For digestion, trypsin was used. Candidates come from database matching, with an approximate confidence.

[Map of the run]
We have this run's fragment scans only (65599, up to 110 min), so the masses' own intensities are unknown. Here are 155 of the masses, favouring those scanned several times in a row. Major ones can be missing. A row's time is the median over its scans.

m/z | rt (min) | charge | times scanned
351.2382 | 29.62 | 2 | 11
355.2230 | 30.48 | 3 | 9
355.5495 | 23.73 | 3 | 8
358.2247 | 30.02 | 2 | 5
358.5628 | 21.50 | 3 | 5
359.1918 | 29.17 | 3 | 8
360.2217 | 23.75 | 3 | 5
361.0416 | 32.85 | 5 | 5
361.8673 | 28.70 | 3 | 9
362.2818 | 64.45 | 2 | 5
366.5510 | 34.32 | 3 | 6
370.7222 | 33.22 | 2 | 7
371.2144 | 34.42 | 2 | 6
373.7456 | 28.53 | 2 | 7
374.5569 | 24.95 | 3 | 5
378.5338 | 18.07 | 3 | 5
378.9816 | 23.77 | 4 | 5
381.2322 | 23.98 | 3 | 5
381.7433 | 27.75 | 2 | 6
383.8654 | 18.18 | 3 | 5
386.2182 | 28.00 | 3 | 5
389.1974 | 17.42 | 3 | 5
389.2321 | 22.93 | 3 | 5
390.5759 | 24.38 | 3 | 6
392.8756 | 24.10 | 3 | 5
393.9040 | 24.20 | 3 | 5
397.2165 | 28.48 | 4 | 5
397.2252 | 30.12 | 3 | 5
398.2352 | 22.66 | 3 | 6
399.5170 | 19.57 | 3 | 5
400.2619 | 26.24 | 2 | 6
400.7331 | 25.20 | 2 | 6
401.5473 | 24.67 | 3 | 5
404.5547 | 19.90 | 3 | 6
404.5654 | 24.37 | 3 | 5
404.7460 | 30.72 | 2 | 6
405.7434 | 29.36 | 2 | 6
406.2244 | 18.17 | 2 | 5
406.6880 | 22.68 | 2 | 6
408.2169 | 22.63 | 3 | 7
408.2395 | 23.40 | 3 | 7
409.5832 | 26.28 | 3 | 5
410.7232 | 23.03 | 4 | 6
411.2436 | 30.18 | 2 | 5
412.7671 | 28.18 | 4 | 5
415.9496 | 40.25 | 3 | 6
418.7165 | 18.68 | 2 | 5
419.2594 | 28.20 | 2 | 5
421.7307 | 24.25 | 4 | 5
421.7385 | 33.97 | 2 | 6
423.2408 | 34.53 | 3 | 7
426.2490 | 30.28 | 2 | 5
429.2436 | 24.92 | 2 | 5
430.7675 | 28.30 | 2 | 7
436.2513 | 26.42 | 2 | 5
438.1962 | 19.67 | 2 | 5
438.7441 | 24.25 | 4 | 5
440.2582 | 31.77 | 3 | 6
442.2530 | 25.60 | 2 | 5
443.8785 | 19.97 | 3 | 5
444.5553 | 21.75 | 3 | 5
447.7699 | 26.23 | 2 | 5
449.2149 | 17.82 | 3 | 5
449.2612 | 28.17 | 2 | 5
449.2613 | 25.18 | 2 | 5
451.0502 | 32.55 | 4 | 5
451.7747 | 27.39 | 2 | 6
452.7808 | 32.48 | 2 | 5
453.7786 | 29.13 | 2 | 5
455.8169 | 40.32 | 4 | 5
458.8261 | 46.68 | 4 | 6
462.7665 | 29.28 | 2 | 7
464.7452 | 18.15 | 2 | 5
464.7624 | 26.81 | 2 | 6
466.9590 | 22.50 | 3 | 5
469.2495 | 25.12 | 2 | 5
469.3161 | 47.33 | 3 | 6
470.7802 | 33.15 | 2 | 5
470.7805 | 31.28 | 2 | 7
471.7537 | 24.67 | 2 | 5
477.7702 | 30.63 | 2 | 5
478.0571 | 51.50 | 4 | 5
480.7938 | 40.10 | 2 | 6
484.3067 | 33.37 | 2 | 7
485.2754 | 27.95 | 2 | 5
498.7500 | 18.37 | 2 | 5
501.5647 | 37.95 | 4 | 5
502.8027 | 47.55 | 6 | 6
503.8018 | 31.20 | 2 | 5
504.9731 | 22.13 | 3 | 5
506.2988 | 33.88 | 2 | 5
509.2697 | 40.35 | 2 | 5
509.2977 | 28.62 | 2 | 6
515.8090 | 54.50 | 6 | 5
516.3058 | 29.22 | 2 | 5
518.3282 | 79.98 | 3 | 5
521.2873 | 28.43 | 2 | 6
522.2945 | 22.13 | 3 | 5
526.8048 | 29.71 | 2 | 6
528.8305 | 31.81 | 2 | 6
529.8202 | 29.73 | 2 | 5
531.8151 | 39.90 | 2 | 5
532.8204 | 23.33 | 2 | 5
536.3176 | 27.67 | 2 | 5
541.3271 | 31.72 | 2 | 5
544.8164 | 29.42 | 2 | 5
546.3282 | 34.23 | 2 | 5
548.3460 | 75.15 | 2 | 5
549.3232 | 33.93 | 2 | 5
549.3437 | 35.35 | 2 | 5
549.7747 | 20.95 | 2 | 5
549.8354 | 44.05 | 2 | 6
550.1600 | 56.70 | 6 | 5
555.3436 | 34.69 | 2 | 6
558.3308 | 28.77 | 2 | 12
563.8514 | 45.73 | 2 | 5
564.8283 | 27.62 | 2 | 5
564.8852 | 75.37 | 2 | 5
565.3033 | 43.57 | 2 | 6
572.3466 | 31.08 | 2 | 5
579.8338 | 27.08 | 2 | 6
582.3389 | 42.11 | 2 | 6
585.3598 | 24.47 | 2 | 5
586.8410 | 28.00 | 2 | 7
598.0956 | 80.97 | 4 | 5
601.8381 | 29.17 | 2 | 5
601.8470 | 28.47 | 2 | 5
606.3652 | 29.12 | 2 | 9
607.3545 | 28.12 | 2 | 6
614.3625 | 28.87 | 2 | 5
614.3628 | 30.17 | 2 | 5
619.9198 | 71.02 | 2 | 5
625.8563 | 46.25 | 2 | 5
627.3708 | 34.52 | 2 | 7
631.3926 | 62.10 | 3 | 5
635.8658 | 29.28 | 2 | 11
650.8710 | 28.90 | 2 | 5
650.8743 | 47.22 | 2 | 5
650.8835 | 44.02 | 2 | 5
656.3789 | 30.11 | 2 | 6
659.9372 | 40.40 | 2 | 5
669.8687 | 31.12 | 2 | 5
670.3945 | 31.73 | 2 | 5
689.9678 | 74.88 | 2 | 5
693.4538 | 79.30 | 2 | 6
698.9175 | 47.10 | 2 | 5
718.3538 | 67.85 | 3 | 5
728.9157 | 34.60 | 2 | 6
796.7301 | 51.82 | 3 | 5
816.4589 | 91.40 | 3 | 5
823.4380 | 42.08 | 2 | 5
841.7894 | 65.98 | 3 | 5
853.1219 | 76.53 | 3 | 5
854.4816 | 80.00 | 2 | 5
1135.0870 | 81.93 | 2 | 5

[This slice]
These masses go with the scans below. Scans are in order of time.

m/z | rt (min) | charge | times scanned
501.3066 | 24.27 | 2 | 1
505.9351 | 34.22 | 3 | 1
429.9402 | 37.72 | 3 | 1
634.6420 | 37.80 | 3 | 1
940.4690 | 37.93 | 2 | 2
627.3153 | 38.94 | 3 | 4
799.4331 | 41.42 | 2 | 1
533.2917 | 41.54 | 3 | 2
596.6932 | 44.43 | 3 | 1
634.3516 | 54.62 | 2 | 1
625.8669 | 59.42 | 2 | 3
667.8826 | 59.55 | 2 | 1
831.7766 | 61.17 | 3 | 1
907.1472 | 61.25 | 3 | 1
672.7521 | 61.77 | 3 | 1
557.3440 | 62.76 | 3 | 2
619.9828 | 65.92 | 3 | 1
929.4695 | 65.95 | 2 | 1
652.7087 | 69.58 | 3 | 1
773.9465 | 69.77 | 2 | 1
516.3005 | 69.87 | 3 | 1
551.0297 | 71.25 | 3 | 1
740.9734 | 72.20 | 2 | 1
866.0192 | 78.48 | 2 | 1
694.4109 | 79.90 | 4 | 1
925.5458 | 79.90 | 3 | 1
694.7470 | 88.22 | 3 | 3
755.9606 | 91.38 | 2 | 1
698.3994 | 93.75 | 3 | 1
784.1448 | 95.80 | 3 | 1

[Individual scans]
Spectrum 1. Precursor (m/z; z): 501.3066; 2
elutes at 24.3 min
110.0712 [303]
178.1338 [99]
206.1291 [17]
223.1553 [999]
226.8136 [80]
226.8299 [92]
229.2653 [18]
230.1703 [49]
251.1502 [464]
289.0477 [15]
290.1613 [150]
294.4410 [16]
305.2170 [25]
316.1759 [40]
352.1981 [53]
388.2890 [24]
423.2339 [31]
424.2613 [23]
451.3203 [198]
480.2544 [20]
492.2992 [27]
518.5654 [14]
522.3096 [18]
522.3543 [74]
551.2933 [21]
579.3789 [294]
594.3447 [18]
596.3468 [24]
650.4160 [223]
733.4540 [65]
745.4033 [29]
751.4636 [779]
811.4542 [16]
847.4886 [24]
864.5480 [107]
Ranked matches:
#1 HITAGAK[+304.2071] (99%)
Peak labels:
imm. H: 110.0712
a(2): 223.1553
b(2): 251.1502
intact tag: 305.2170
b(3): 352.1981
b(4): 423.2339
y(6)-NH3++: 424.2613
y(1): 451.3203
b(5): 480.2544
p-H2O++: 492.2992
y(2): 522.3543
b(6): 551.2933
y(3): 579.3789
y(4): 650.4160
y(5)-H2O: 733.4540
y(5): 751.4636
y(6): 864.5480

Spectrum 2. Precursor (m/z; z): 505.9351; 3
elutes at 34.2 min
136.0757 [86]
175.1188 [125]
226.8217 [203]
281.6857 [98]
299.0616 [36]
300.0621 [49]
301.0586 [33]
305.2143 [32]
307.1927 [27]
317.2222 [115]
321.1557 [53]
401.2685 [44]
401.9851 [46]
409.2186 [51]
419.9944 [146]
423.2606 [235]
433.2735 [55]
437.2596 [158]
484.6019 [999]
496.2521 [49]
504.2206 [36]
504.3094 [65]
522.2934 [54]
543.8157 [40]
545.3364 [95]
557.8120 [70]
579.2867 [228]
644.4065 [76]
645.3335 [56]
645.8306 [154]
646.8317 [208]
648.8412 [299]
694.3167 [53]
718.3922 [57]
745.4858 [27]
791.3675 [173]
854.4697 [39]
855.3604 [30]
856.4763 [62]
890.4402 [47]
Ranked matches:
#1 [+304.2071]-TRVPDM[+15.9949]SAYR (99%)
Peak labels:
imm. Y: 136.0757
y(1): 175.1188
b(2)++: 281.6857
intact tag: 305.2143
y(2)-NH3: 321.1557
y(3): 409.2186
b(5)++: 437.2596
p-CH4SO+++: 484.6019
y(4): 496.2521
b(2)-NH3: 545.3364
y(5)-CH4SO: 579.2867
b(3)-NH3: 644.4065
y(6)-CH4SO: 694.3167
y(7)-CH4SO: 791.3675
y(7): 855.3604
b(5)-NH3: 856.4763
y(8)-CH4SO: 890.4402

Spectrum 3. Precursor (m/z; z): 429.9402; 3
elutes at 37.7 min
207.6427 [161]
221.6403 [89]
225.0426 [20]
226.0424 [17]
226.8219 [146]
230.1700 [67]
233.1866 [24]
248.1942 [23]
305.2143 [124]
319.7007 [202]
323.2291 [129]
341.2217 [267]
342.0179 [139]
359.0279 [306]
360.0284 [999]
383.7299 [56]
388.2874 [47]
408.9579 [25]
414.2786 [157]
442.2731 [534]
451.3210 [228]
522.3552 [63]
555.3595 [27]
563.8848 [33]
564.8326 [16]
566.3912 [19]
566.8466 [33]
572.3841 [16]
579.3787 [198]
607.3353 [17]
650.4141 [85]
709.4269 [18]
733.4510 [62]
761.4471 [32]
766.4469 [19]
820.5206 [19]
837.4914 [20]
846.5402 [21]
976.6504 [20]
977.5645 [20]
Relative to scan 1, this peptide measures about 286.20 Da heavier. The peaks in common include that scan's y(1), y(2), y(3) and y(4). Moved by the same mass: scan 1's b(4) to 709.4269, b(5) to 766.4469, b(6) to 837.4914.
Ranked matches:
#1 [+304.2071]-HIT[-18.0106]AGAK[+304.2071] (90%)
Peak labels:
b(1)++: 221.6403
intact tag: 305.2143
b(3)++: 319.7007
b(5)++: 383.7299
a(1): 414.2786
b(1): 442.2731
y(1): 451.3210
y(2): 522.3552
b(2): 555.3595
y(3): 579.3787
y(4): 650.4141
b(4): 709.4269
y(5): 733.4510
b(5): 766.4469
b(6): 837.4914
y(6): 846.5402

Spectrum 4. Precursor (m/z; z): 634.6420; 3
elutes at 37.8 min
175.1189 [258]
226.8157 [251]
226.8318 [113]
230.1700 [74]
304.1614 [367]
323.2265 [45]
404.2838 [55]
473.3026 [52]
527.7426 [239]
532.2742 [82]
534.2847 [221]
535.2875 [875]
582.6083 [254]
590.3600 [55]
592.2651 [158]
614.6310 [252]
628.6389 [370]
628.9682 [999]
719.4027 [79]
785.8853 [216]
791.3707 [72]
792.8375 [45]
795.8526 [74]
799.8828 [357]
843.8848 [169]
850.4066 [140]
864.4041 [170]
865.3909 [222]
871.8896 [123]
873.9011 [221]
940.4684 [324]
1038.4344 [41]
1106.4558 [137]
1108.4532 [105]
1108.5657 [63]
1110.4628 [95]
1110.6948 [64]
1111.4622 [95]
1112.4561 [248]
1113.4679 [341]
Ranked matches:
#1 [+304.2071]-REEESAAAAEVEER, carrying a sodium ion in place of a proton (+21.982 Da) at an undetermined site (25%)
#2 something unlisted (75%)
Peak labels:
y(1): 175.1189
y(2): 304.1614
y(10)++: 527.7426
y(4): 532.2742
b(2): 590.3600
y(11)++: 592.2651
p-H2O+++: 628.6389
p-NH3+++: 628.9682
b(3): 719.4027
b(12)-NH3++: 791.3707
b(12)++: 799.8828
b(13)++: 864.4041

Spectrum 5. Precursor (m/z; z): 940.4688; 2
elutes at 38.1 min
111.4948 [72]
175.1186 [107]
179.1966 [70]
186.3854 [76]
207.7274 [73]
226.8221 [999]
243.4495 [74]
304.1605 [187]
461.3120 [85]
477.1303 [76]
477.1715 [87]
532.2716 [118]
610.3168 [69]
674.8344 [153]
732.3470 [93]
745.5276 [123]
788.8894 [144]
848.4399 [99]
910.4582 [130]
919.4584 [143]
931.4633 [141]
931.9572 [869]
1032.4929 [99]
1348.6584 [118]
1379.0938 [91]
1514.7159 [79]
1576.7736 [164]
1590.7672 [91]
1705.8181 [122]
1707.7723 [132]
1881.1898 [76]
Ranked matches:
#1 [+304.2071]-REEESAAAAEVEER (99%)
Peak labels:
y(1): 175.1186
y(2): 304.1605
b(1): 461.3120
y(4): 532.2716
b(9)++: 610.3168
b(10)++: 674.8344
y(6): 732.3470
b(12)++: 788.8894
b(4): 848.4399
p-H2O++: 931.4633
p-NH3++: 931.9572
y(10): 1032.4929
b(10): 1348.6584
b(12): 1576.7736
b(13): 1705.8181

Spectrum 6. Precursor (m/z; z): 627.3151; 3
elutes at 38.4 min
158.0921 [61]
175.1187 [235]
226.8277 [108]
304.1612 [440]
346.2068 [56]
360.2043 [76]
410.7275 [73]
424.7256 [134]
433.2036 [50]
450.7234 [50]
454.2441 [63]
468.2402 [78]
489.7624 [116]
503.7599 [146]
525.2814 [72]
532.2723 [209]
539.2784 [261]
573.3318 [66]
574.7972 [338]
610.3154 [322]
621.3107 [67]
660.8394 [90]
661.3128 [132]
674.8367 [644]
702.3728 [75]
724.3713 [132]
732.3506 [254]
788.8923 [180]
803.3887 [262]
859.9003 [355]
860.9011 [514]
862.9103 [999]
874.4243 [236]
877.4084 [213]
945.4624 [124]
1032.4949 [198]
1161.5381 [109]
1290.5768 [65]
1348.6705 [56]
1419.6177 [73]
Same neutral mass as scan 5, in a different charge state and at about the same time. The peaks in common include scan 5's b(10), b(10)++, b(12)++, y(1), y(2), y(4), y(6) and y(10).
Ranked matches:
#1 [+304.2071]-REEESAAAAEVEER (99%)
Peak labels:
y(1)-NH3: 158.0921
y(1): 175.1187
y(2): 304.1612
b(3)++: 360.2043
b(4)++: 424.7256
y(3): 433.2036
b(5)++: 468.2402
b(6)++: 503.7599
y(4): 532.2723
b(7)++: 539.2784
b(2)-NH3: 573.3318
b(8)++: 574.7972
b(9)++: 610.3154
p-H2O+++: 621.3107
y(5): 661.3128
b(10)++: 674.8367
b(3)-NH3: 702.3728
b(11)++: 724.3713
y(6): 732.3506
b(12)++: 788.8923
y(7): 803.3887
y(8): 874.4243
y(9): 945.4624
y(10): 1032.4949
y(11): 1161.5381
y(12): 1290.5768
b(10): 1348.6705
y(13): 1419.6177

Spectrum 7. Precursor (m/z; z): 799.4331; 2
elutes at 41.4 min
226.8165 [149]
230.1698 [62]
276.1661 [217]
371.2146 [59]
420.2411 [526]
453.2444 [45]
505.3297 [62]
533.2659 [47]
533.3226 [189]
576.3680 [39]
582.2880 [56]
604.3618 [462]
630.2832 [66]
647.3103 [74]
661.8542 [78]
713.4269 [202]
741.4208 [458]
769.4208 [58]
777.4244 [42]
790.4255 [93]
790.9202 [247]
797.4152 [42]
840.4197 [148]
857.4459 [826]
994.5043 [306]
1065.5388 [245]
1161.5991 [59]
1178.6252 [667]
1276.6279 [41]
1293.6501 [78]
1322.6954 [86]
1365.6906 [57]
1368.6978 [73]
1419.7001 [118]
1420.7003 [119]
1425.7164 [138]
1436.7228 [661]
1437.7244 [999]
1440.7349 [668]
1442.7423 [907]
Ranked matches:
#1 [+304.2071]-DIAHPLNQETR (99%)
Peak labels:
y(2): 276.1661
b(1): 420.2411
internal PLNQ: 453.2444
a(2): 505.3297
y(4): 533.2659
b(2): 533.3226
a(3): 576.3680
internal PLNQE: 582.2880
b(3): 604.3618
y(5)-NH3: 630.2832
y(5): 647.3103
b(9)++: 661.8542
a(4): 713.4269
b(4): 741.4208
p-H2O++: 790.4255
p-NH3++: 790.9202
y(7)-NH3: 840.4197
y(7): 857.4459
y(8): 994.5043
y(9): 1065.5388
y(10)-NH3: 1161.5991
y(10): 1178.6252
b(9): 1322.6954

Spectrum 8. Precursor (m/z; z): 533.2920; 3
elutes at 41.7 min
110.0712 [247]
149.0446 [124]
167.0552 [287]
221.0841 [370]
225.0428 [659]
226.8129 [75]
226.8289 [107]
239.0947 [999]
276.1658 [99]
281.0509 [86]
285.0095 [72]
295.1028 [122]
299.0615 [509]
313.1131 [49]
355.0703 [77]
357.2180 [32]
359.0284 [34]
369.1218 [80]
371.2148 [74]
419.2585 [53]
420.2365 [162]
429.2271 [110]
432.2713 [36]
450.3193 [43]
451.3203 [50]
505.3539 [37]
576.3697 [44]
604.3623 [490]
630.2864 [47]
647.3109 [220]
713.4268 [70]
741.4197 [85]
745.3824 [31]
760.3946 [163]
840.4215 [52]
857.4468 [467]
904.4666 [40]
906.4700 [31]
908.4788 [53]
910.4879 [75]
The same neutral mass as scan 7, at another charge and at about the same time. Shared peaks include scan 7's b(1), b(3), b(4), y(2), y(5) and y(7).
Ranked matches:
#1 [+304.2071]-DIAHPLNQETR (99%)
Peak labels:
imm. H: 110.0712
y(2): 276.1658
b(4)++: 371.2148
b(1): 420.2365
y(7)++: 429.2271
a(3): 576.3697
b(3): 604.3623
y(5)-NH3: 630.2864
y(5): 647.3109
a(4): 713.4268
b(4): 741.4197
y(6): 760.3946
y(7)-NH3: 840.4215
y(7): 857.4468

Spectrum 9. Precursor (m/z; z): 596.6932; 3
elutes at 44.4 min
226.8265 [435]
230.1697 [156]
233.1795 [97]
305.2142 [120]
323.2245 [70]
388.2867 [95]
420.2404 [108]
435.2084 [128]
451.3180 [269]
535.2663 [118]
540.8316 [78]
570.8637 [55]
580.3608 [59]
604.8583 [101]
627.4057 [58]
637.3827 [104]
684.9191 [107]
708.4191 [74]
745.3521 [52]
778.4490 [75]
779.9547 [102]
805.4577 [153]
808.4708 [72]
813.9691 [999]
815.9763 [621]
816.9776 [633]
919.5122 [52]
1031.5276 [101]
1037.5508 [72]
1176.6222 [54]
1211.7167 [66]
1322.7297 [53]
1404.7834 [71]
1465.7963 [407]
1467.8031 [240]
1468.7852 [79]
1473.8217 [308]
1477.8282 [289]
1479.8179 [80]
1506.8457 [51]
Ranked matches:
#1 [+304.2071]-DDIK[+304.2071]AGEK[+304.2071] (99%)
Peak labels:
intact tag: 305.2142
b(1): 420.2404
y(1): 451.3180
b(2): 535.2663
b(4)++: 540.8316
y(5)++: 570.8637
y(2): 580.3608
b(6)++: 604.8583
y(6)++: 627.4057
y(3): 637.3827
y(7)++: 684.9191
y(4): 708.4191

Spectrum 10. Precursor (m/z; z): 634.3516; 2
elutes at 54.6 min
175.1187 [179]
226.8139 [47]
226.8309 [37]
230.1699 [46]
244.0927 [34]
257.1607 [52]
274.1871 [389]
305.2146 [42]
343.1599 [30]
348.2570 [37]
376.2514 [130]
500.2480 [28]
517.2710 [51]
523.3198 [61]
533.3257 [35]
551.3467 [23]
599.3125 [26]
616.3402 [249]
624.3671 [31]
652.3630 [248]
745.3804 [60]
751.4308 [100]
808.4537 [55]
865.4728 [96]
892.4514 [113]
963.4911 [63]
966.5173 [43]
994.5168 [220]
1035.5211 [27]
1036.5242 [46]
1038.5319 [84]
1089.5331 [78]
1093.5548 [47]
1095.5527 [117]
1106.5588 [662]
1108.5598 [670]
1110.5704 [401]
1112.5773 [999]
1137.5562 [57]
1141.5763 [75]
Ranked matches:
#1 [+304.2071]-AFEVGGEVR (99%)
Peak labels:
y(1): 175.1187
internal GGE: 244.0927
y(2)-NH3: 257.1607
y(2): 274.1871
intact tag: 305.2146
internal EVGG: 343.1599
a(1): 348.2570
b(1): 376.2514
y(5)-NH3: 500.2480
y(5): 517.2710
b(2): 523.3198
y(6)-NH3: 599.3125
y(6): 616.3402
a(3): 624.3671
b(3): 652.3630
y(7): 745.3804
b(4): 751.4308
b(5): 808.4537
b(6): 865.4728
y(8): 892.4514
a(7): 966.5173
b(7): 994.5168

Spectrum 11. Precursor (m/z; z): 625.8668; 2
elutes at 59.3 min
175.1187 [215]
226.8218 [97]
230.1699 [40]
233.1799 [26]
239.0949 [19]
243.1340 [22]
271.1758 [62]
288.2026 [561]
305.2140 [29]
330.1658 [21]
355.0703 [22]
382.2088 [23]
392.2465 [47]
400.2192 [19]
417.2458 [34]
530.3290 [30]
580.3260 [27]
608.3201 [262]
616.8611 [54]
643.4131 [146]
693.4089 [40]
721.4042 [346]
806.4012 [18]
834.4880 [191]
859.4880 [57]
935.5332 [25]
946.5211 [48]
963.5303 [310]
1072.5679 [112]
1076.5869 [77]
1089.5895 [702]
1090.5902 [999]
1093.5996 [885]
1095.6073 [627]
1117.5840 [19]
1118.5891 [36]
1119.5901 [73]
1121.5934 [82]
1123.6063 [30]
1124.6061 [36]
Ranked matches:
#1 [+304.2071]-SSEIIELR (99%)
Peak labels:
y(1): 175.1187
y(2)-NH3: 271.1758
y(2): 288.2026
intact tag: 305.2140
internal SEI: 330.1658
b(1): 392.2465
y(3)-NH3: 400.2192
y(3): 417.2458
y(4): 530.3290
a(3): 580.3260
b(3): 608.3201
p-H2O++: 616.8611
y(5): 643.4131
a(4): 693.4089
b(4): 721.4042
b(5): 834.4880
y(7): 859.4880
a(6): 935.5332
b(6): 963.5303

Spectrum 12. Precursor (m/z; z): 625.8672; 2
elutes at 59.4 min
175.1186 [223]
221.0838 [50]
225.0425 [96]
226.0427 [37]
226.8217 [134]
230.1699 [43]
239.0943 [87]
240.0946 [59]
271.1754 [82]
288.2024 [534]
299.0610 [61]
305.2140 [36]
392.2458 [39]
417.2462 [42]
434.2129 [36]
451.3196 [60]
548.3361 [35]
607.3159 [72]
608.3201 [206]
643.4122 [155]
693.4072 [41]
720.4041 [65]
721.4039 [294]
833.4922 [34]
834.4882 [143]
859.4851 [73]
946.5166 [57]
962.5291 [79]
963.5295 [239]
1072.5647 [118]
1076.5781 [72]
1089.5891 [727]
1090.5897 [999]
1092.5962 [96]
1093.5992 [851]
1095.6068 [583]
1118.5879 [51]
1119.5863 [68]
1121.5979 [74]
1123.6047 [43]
The same precursor as scan 11 and at about the same time. Recurring here: scan 11's b(4), b(5), b(6), y(1), y(2), y(3), y(5) and y(7).
Ranked matches:
#1 [+304.2071]-SSEIIELR (99%)
Peak labels:
y(1): 175.1186
y(2)-NH3: 271.1754
y(2): 288.2024
intact tag: 305.2140
b(1): 392.2458
y(3): 417.2462
b(3): 608.3201
y(5): 643.4122
a(4): 693.4072
b(4): 721.4039
b(5): 834.4882
y(7): 859.4851
b(6): 963.5295

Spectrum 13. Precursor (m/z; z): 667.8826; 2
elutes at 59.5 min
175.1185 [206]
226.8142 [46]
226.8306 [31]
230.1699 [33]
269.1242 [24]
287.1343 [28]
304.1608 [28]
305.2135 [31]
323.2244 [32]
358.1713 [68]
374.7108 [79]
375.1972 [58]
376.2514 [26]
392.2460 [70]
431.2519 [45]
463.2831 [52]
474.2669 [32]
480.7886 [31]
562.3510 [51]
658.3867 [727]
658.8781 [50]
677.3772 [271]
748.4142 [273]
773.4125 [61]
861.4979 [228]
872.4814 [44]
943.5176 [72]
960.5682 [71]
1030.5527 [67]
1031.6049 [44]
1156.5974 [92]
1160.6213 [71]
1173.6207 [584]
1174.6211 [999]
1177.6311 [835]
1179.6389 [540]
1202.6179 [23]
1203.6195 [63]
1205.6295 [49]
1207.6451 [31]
Ranked matches:
#1 [+304.2071]-SAVDALVAER (99%)
Peak labels:
y(1): 175.1185
y(2)-NH3: 287.1343
y(2): 304.1608
intact tag: 305.2135
y(3)-NH3: 358.1713
y(3): 375.1972
b(1): 392.2460
b(2): 463.2831
y(4): 474.2669
b(3): 562.3510
y(6): 658.3867
p-H2O++: 658.8781
b(4): 677.3772
b(5): 748.4142
y(7): 773.4125
b(6): 861.4979
y(8): 872.4814
y(9): 943.5176
b(7): 960.5682
b(8): 1031.6049

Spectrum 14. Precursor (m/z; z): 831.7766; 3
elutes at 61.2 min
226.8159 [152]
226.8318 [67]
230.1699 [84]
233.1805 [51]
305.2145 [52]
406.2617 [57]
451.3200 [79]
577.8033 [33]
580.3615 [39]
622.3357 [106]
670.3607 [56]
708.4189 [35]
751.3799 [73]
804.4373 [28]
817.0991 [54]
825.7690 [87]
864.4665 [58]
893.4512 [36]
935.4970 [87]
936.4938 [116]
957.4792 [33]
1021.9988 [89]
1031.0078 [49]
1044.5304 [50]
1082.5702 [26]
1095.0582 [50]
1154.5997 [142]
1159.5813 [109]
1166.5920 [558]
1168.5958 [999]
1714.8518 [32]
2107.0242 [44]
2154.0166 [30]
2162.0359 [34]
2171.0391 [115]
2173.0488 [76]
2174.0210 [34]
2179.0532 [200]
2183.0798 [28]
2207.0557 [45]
Ranked matches:
#1 [+304.2071]-TTDELAFTRPYGEQEK[+304.2071] (99%)
Peak labels:
intact tag: 305.2145
b(1): 406.2617
y(1): 451.3200
y(7)++: 577.8033
y(2): 580.3615
b(3): 622.3357
b(9)++: 670.3607
y(3): 708.4189
b(4): 751.3799
p-H2O+++: 825.7690
b(5): 864.4665
b(13)++: 893.4512
b(6): 935.4970
y(13)++: 936.4938
b(14)++: 957.4792
b(15)++: 1021.9988
y(15)++: 1044.5304
b(7): 1082.5702
y(7): 1154.5997

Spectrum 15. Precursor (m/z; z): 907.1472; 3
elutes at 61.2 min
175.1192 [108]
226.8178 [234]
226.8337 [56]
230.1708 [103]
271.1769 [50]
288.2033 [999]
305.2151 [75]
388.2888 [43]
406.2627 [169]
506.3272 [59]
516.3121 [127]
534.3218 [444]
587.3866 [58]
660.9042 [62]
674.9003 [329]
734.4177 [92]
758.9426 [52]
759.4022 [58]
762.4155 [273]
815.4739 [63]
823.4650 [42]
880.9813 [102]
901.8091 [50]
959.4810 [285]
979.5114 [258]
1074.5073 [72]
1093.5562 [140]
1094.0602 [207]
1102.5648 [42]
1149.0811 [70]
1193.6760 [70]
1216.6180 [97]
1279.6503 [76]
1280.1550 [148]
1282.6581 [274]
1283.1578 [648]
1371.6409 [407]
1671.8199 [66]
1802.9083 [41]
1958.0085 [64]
Ranked matches:
#1 [+304.2071]-TQPMPGK[+304.2071]PAEDAENELDIR (99%)
Peak labels:
y(1): 175.1192
y(2)-NH3: 271.1769
y(2): 288.2033
intact tag: 305.2151
b(1): 406.2627
a(2): 506.3272
y(4): 516.3121
b(2): 534.3218
internal PGK[+304.2071]: 587.3866
b(7)++: 674.9003
a(4): 734.4177
b(9)++: 758.9426
y(6): 759.4022
b(4): 762.4155
internal PMPGK[+304.2071]: 815.4739
b(10)++: 823.4650
b(11)++: 880.9813
y(8): 959.4810
y(15)++: 979.5114
y(9): 1074.5073
y(17)++: 1093.5562
y(17)++ M+1: 1094.0602
b(15)++: 1102.5648
y(18)-NH3++: 1149.0811
b(17)++: 1216.6180
y(12): 1371.6409
y(15): 1958.0085

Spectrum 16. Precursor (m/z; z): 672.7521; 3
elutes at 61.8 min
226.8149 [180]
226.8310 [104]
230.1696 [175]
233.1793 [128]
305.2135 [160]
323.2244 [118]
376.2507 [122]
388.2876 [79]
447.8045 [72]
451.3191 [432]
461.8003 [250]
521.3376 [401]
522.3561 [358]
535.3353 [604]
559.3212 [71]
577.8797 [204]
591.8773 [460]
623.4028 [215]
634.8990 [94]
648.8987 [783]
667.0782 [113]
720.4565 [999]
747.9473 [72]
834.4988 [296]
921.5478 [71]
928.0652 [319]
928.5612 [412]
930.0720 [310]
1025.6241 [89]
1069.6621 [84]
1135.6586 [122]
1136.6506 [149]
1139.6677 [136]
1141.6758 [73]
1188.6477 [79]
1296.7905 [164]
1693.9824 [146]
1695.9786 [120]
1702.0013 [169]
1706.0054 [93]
Ranked matches:
#1 [+304.2071]-AK[+304.2071]NFLNPTAK[+304.2071] (99%)
Peak labels:
intact tag: 305.2135
b(1): 376.2507
y(1): 451.3191
b(3)++: 461.8003
y(2): 522.3561
b(4)++: 535.3353
b(5)++: 591.8773
y(3): 623.4028
b(6)++: 648.8987
p-NH3+++: 667.0782
y(4): 720.4565
b(8)++: 747.9473
y(5): 834.4988
b(4): 1069.6621
b(6): 1296.7905

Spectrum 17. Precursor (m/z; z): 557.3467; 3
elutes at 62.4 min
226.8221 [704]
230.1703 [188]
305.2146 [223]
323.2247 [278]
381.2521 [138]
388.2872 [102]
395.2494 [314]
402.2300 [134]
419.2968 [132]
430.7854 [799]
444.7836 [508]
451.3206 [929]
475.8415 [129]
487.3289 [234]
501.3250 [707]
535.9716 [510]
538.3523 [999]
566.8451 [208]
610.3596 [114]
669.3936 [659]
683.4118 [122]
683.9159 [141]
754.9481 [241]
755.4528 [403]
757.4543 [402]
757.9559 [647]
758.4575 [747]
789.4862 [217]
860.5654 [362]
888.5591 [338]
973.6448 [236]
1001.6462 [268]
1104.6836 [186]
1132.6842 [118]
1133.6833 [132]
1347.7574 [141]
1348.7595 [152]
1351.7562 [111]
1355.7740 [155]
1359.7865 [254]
Ranked matches:
#1 [+304.2071]-RAVASVLMSK[+304.2071] (99%)
Peak labels:
intact tag: 305.2146
b(5)++: 395.2494
b(6)++: 444.7836
y(1): 451.3206
b(7)++: 501.3250
y(2): 538.3523
b(8)++: 566.8451
b(9)++: 610.3596
y(3): 669.3936
b(5): 789.4862
a(6): 860.5654
b(6): 888.5591
a(7): 973.6448
b(7): 1001.6462
a(8): 1104.6836
b(8): 1132.6842
b(8) M+1: 1133.6833

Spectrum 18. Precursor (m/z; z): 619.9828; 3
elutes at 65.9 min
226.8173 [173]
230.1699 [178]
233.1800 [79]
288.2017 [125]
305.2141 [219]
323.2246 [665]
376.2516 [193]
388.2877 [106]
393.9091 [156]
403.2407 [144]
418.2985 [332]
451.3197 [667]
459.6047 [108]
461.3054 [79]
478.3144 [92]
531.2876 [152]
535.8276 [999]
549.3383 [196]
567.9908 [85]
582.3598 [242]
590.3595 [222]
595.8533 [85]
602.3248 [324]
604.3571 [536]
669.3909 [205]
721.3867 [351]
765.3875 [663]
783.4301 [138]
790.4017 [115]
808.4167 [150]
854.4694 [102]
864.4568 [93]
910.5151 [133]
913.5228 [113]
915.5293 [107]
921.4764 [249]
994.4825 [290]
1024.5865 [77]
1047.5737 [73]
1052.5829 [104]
Ranked matches:
#1 [+304.2071]-IMGDSEGVYANELR (99%)
Peak labels:
y(2): 288.2017
intact tag: 305.2141
b(1): 418.2985
y(4): 531.2876
b(2): 549.3383
y(5): 602.3248
b(4): 721.3867
y(6): 765.3875
b(5)-H2O: 790.4017
b(5): 808.4167
y(7): 864.4568
y(8): 921.4764
b(7): 994.4825

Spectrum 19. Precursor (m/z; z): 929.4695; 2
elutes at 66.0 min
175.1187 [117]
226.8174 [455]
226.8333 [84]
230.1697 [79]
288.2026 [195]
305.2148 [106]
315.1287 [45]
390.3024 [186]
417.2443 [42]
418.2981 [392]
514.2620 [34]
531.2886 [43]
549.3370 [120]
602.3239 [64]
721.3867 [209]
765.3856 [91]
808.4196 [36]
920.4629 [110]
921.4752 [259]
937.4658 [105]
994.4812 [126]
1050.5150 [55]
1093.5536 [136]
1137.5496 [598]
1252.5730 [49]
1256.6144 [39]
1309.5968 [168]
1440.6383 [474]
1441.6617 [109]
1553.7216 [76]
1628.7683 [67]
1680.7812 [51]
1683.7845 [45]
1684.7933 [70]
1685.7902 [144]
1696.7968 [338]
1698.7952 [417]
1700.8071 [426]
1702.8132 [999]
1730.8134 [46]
The same neutral mass as scan 18, at another charge and at about the same time. Shared peaks include that scan's b(4), b(5), b(7), y(2), y(4), y(5), y(6) and y(8).
Ranked matches:
#1 [+304.2071]-IMGDSEGVYANELR (99%)
Peak labels:
y(1): 175.1187
y(2): 288.2026
intact tag: 305.2148
internal ANE: 315.1287
a(1): 390.3024
y(3): 417.2443
b(1): 418.2981
y(4)-NH3: 514.2620
y(4): 531.2886
b(2): 549.3370
y(5): 602.3239
b(4): 721.3867
y(6): 765.3856
b(5): 808.4196
p-H2O++: 920.4629
y(8): 921.4752
b(6): 937.4658
b(7): 994.4812
y(9): 1050.5150
b(8): 1093.5536
y(10): 1137.5496
y(11): 1252.5730
b(9): 1256.6144
y(12): 1309.5968
y(13): 1440.6383
b(12)-NH3: 1553.7216

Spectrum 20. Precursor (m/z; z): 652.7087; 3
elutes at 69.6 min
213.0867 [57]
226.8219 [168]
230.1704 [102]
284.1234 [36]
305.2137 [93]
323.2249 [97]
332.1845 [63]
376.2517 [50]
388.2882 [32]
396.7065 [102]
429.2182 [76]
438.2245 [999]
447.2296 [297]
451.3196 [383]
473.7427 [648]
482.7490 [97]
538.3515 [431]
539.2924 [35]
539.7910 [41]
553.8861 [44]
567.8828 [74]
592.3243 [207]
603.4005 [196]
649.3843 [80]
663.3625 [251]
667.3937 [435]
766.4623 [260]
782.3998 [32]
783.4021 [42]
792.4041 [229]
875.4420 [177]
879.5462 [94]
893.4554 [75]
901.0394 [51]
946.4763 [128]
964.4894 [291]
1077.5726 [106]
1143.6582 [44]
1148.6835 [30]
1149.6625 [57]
Ranked matches:
#1 [+304.2071]-ATDAETALLVESK[+304.2071] (99%)
Peak labels:
intact tag: 305.2137
b(1): 376.2517
y(1): 451.3196
y(2): 538.3515
b(3): 592.3243
y(3)-H2O: 649.3843
b(4): 663.3625
y(3): 667.3937
y(4): 766.4623
b(5): 792.4041
b(6)-H2O: 875.4420
y(5): 879.5462
b(6): 893.4554
b(7)-H2O: 946.4763
b(7): 964.4894
b(8): 1077.5726

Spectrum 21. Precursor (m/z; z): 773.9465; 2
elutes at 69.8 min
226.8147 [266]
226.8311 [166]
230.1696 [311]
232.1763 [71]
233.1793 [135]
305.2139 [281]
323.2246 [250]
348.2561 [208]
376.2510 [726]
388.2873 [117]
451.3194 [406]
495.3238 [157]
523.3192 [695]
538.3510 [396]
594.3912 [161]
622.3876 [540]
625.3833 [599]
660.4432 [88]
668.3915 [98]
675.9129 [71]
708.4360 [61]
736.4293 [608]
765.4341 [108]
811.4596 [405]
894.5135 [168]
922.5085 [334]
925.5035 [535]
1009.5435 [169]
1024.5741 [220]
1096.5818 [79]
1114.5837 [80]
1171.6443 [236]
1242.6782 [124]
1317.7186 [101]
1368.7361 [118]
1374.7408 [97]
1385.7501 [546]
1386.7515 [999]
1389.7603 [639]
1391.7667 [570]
Ranked matches:
#1 [+304.2071]-AFVNWSSK[+304.2071] (99%)
Peak labels:
intact tag: 305.2139
a(1): 348.2561
b(1): 376.2510
y(1): 451.3194
a(2): 495.3238
b(2): 523.3192
y(2): 538.3510
a(3): 594.3912
b(3): 622.3876
y(3): 625.3833
a(4): 708.4360
b(4): 736.4293
p-NH3++: 765.4341
y(4): 811.4596
a(5): 894.5135
b(5): 922.5085
y(5): 925.5035
b(6): 1009.5435
y(6): 1024.5741
b(7): 1096.5818
y(7): 1171.6443

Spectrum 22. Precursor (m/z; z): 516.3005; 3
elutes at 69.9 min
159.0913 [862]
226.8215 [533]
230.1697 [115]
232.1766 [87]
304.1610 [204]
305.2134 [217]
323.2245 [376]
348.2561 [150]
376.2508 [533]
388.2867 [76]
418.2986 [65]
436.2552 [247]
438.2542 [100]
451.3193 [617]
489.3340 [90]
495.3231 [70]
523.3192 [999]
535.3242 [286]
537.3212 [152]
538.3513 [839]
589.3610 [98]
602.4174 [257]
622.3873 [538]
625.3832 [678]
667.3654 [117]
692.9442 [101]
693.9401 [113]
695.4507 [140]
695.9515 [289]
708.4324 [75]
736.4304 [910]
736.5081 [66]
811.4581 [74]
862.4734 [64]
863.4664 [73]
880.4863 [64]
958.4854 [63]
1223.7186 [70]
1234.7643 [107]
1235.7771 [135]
The same neutral mass as scan 21, in a different charge state and at about the same time. The peaks in common include that scan's b(1), b(2), b(3), b(4), y(1), y(2), y(3) and y(4).
Ranked matches:
#1 [+304.2071]-AFVNWSSK[+304.2071] (99%)
Peak labels:
imm. W: 159.0913
intact tag: 305.2134
a(1): 348.2561
b(1): 376.2508
y(1): 451.3193
a(2): 495.3231
b(2): 523.3192
y(2): 538.3513
b(3): 622.3873
y(3): 625.3832
a(4): 708.4324
b(4): 736.4304
y(4): 811.4581

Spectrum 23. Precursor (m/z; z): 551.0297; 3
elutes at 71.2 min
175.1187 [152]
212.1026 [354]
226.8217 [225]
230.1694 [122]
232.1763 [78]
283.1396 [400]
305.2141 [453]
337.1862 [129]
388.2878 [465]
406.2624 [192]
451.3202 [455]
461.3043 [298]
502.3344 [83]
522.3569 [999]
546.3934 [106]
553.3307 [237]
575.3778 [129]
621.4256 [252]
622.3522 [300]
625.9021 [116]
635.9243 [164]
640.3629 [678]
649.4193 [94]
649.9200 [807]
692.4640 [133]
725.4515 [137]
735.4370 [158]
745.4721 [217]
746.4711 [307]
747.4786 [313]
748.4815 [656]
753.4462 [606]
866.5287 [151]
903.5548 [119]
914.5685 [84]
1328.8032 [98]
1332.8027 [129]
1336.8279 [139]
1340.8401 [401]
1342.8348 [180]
Ranked matches:
#1 [+304.2071]-K[+304.2071]LLGETLLR (90%)
Peak labels:
y(1): 175.1187
intact tag: 305.2141
y(4): 502.3344
b(5)++: 575.3778
b(6)++: 625.9021
y(8): 914.5685

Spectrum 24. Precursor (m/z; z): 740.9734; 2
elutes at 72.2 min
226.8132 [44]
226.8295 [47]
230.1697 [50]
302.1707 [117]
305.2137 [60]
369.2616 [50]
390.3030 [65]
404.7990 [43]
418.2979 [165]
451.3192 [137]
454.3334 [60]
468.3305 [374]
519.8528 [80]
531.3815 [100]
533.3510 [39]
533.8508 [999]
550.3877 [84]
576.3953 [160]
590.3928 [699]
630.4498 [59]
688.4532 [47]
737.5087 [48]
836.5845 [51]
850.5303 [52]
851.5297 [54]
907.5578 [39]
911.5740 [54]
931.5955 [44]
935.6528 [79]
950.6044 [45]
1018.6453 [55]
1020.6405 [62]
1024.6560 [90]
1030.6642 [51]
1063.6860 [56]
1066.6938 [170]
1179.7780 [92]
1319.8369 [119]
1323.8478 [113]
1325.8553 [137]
Ranked matches:
#1 [+304.2071]-K[+304.2071]VVMIPVS (98%)
Peak labels:
y(3): 302.1707
intact tag: 305.2137
b(4)++: 533.8508
b(5)++: 590.3928
b(7)++: 688.4532
b(2): 836.5845
b(3): 935.6528
b(4): 1066.6938
b(5): 1179.7780

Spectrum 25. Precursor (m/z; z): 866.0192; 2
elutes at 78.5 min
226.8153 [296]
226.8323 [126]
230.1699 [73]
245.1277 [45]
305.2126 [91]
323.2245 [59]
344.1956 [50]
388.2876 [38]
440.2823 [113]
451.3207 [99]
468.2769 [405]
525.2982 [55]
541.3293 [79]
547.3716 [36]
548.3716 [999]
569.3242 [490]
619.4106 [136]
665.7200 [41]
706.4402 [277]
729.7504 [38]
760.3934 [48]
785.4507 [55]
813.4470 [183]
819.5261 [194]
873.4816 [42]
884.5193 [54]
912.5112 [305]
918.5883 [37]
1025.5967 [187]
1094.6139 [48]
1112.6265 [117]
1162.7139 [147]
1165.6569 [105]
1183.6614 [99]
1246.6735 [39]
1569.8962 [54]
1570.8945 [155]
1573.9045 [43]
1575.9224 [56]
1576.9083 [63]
Ranked matches:
#1 [+304.2071]-YTPFVISAPK[+304.2071] (99%)
Peak labels:
internal PF: 245.1277
intact tag: 305.2126
internal PFV: 344.1956
a(1): 440.2823
y(1): 451.3207
b(1): 468.2769
a(2): 541.3293
y(2): 548.3716
b(2): 569.3242
y(3): 619.4106
y(4): 706.4402
a(4): 785.4507
b(4): 813.4470
y(5): 819.5261
a(5): 884.5193
b(5): 912.5112
y(6): 918.5883
b(6): 1025.5967
b(7)-H2O: 1094.6139
b(7): 1112.6265
y(8): 1162.7139
b(8)-H2O: 1165.6569
b(8): 1183.6614

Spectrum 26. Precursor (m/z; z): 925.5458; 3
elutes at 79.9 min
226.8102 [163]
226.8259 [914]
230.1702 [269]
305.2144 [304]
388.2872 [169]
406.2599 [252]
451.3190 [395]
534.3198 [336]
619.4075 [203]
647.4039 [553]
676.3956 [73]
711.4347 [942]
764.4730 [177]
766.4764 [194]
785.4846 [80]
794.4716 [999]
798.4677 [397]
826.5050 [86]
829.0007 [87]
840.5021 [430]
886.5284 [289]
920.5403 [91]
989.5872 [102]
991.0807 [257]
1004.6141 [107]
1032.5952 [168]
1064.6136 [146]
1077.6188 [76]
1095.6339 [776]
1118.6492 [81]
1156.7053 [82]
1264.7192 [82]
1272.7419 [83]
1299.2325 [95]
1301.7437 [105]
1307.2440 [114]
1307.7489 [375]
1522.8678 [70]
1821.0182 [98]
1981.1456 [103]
Ranked matches:
#1 [+304.2071]-TQLFPLNEK[+304.2071]PSLSPYK[+304.2071] (99%)
Peak labels:
intact tag: 305.2144
b(1): 406.2599
y(1): 451.3190
b(2): 534.3198
a(3): 619.4075
b(3): 647.4039
internal NEK[+304.2071]: 676.3956
y(3): 711.4347
y(8)++: 764.4730
a(4): 766.4764
b(4): 794.4716
y(4): 798.4677
y(9)++: 829.0007
b(9)++: 840.5021
internal PLNEK[+304.2071]: 886.5284
y(12)++: 991.0807
b(6): 1004.6141
b(13)++: 1032.5952
y(13)++: 1064.6136
y(7)-H2O: 1077.6188
y(7): 1095.6339
b(7): 1118.6492
y(12): 1981.1456

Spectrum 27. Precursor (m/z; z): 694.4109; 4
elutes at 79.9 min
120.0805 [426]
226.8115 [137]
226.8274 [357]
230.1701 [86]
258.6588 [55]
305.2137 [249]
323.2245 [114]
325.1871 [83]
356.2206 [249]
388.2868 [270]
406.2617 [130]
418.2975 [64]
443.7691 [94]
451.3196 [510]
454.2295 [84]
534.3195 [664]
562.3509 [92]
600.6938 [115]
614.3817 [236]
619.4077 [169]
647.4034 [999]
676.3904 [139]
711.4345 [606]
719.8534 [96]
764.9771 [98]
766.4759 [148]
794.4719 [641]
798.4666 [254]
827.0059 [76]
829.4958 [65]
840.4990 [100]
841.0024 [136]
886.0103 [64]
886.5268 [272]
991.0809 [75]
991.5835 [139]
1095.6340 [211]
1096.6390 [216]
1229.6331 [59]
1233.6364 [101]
Same neutral mass as scan 26, at another charge and at about the same time. Recurring here: that scan's b(3), b(4), b(9)++, y(1), y(3), y(4), y(7) and y(12)++.
Ranked matches:
#1 [+304.2071]-TQLFPLNEK[+304.2071]PSLSPYK[+304.2071] (99%)
Peak labels:
imm. F: 120.0805
intact tag: 305.2137
internal PLN: 325.1871
y(3)++: 356.2206
b(1): 406.2617
y(1): 451.3196
internal PLNE: 454.2295
b(2): 534.3195
internal EK[+304.2071]: 562.3509
y(2): 614.3817
a(3): 619.4077
b(3): 647.4034
internal NEK[+304.2071]: 676.3904
y(3): 711.4345
a(4): 766.4759
b(4): 794.4719
y(4): 798.4666
b(9)++: 840.4990
b(9)++ M+1: 841.0024
y(10)++: 886.0103
internal PLNEK[+304.2071]: 886.5268
y(12)++: 991.0809
y(12)++ M+1: 991.5835
y(7): 1095.6340
y(7) M+1: 1096.6390

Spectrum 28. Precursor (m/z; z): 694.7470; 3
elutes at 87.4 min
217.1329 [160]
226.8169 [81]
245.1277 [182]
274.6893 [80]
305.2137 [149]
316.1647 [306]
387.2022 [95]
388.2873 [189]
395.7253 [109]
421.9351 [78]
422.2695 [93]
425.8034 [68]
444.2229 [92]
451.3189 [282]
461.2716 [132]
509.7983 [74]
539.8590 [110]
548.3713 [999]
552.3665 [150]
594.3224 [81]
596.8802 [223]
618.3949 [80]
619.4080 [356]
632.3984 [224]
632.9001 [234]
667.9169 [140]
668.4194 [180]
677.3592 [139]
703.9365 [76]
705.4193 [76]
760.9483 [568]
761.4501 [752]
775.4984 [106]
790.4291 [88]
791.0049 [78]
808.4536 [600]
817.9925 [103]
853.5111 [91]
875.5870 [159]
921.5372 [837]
Ranked matches:
#1 [+304.2071]-MSATLLPFAAGVAPK[+304.2071] (99%)
Peak labels:
internal PF-CO: 217.1329
internal PF: 245.1277
y(2)++: 274.6893
intact tag: 305.2137
internal PFA: 316.1647
internal PFAA: 387.2022
internal PFAAG: 444.2229
y(1): 451.3189
y(2): 548.3713
b(3): 594.3224
y(3): 619.4080
b(4)-H2O: 677.3592
y(5): 775.4984
b(5): 808.4536
b(6): 921.5372

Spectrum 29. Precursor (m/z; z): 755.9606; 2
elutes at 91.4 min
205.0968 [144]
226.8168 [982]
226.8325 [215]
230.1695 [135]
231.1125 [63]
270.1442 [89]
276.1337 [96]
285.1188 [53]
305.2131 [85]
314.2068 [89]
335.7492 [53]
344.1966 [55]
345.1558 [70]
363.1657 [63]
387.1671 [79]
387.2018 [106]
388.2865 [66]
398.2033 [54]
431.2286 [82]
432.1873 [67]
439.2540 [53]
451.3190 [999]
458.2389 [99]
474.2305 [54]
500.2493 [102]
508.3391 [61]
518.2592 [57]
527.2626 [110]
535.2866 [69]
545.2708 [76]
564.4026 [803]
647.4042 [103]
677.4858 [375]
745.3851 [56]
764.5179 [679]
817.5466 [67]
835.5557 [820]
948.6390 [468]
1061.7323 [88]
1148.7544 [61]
Ranked matches:
#1 FGASSLLASLLK[+304.2071] (99%)
Peak labels:
b(2): 205.0968
b(3): 276.1337
intact tag: 305.2131
internal SLL: 314.2068
b(4)-H2O: 345.1558
b(4): 363.1657
b(5)-H2O: 432.1873
y(1): 451.3190
b(6)-H2O: 545.2708
y(2): 564.4026
y(3): 677.4858
y(4): 764.5179
y(5)-H2O: 817.5466
y(5): 835.5557
y(6): 948.6390
y(7): 1061.7323
y(8): 1148.7544

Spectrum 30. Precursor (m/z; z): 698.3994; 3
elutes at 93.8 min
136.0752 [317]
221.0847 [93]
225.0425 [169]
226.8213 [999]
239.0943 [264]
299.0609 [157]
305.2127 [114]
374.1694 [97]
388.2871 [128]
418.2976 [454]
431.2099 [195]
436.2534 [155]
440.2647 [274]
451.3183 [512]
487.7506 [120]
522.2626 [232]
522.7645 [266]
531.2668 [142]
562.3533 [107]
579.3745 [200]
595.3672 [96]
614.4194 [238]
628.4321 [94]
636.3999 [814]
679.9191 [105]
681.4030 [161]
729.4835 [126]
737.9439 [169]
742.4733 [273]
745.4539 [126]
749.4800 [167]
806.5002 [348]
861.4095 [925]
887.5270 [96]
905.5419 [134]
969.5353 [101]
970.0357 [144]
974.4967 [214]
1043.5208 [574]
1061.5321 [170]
Ranked matches:
#1 [+304.2071]-MFDYISLLGIGQK[+304.2071] (90%)
Peak labels:
imm. Y: 136.0752
intact tag: 305.2127
b(1): 436.2534
y(1): 451.3183
y(2)-NH3: 562.3533
y(2): 579.3745
y(3): 636.3999
y(4): 749.4800
y(5): 806.5002
b(4): 861.4095
b(5): 974.4967
b(6)-H2O: 1043.5208
b(6): 1061.5321

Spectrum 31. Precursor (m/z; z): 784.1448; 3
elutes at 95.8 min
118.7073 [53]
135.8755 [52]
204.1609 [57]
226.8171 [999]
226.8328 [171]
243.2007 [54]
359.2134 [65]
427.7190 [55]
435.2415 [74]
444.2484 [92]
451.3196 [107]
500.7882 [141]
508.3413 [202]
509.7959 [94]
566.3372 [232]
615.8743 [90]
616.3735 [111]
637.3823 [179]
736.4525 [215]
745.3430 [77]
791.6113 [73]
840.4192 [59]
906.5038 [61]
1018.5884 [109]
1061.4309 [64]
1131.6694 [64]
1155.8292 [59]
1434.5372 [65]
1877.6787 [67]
Ranked matches:
#1 [+304.2071]-NQLGSTIIVLATVVEGK[+304.2071] (90%)
Peak labels:
y(1): 451.3196
y(2): 508.3413
y(3): 637.3823
y(4): 736.4525
b(7): 1018.5884
b(8): 1131.6694

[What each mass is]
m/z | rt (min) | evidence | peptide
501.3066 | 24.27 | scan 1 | HITAGAK[+304.2071]
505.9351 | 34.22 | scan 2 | [+304.2071]-TRVPDM[+15.9949]SAYR
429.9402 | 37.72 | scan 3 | [+304.2071]-HIT[-18.0106]AGAK[+304.2071]
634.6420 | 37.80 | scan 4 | [+304.2071]-REEESAAAAEVEER, carrying a sodium ion in place of a proton (+21.982 Da) at an undetermined site (only a guess)
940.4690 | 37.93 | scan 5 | [+304.2071]-REEESAAAAEVEER
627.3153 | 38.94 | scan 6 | [+304.2071]-REEESAAAAEVEER
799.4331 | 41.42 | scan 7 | [+304.2071]-DIAHPLNQETR
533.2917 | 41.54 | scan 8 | [+304.2071]-DIAHPLNQETR
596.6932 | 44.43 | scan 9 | [+304.2071]-DDIK[+304.2071]AGEK[+304.2071]
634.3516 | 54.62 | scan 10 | [+304.2071]-AFEVGGEVR
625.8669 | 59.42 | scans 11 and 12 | [+304.2071]-SSEIIELR
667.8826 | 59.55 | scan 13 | [+304.2071]-SAVDALVAER
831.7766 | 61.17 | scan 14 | [+304.2071]-TTDELAFTRPYGEQEK[+304.2071]
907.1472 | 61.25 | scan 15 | [+304.2071]-TQPMPGK[+304.2071]PAEDAENELDIR
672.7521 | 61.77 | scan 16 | [+304.2071]-AK[+304.2071]NFLNPTAK[+304.2071]
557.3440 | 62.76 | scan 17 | [+304.2071]-RAVASVLMSK[+304.2071]
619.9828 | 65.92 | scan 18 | [+304.2071]-IMGDSEGVYANELR
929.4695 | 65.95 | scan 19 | [+304.2071]-IMGDSEGVYANELR
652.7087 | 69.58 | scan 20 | [+304.2071]-ATDAETALLVESK[+304.2071]
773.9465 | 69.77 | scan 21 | [+304.2071]-AFVNWSSK[+304.2071]
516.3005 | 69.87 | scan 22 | [+304.2071]-AFVNWSSK[+304.2071]
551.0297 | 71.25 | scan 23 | [+304.2071]-K[+304.2071]LLGETLLR
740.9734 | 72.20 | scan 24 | [+304.2071]-K[+304.2071]VVMIPVS
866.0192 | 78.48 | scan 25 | [+304.2071]-YTPFVISAPK[+304.2071]
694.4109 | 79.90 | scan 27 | [+304.2071]-TQLFPLNEK[+304.2071]PSLSPYK[+304.2071]
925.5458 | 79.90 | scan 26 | [+304.2071]-TQLFPLNEK[+304.2071]PSLSPYK[+304.2071]
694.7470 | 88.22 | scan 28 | [+304.2071]-MSATLLPFAAGVAPK[+304.2071]
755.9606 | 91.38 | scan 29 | FGASSLLASLLK[+304.2071]
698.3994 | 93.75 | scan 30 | [+304.2071]-MFDYISLLGIGQK[+304.2071]
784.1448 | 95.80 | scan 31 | [+304.2071]-NQLGSTIIVLATVVEGK[+304.2071]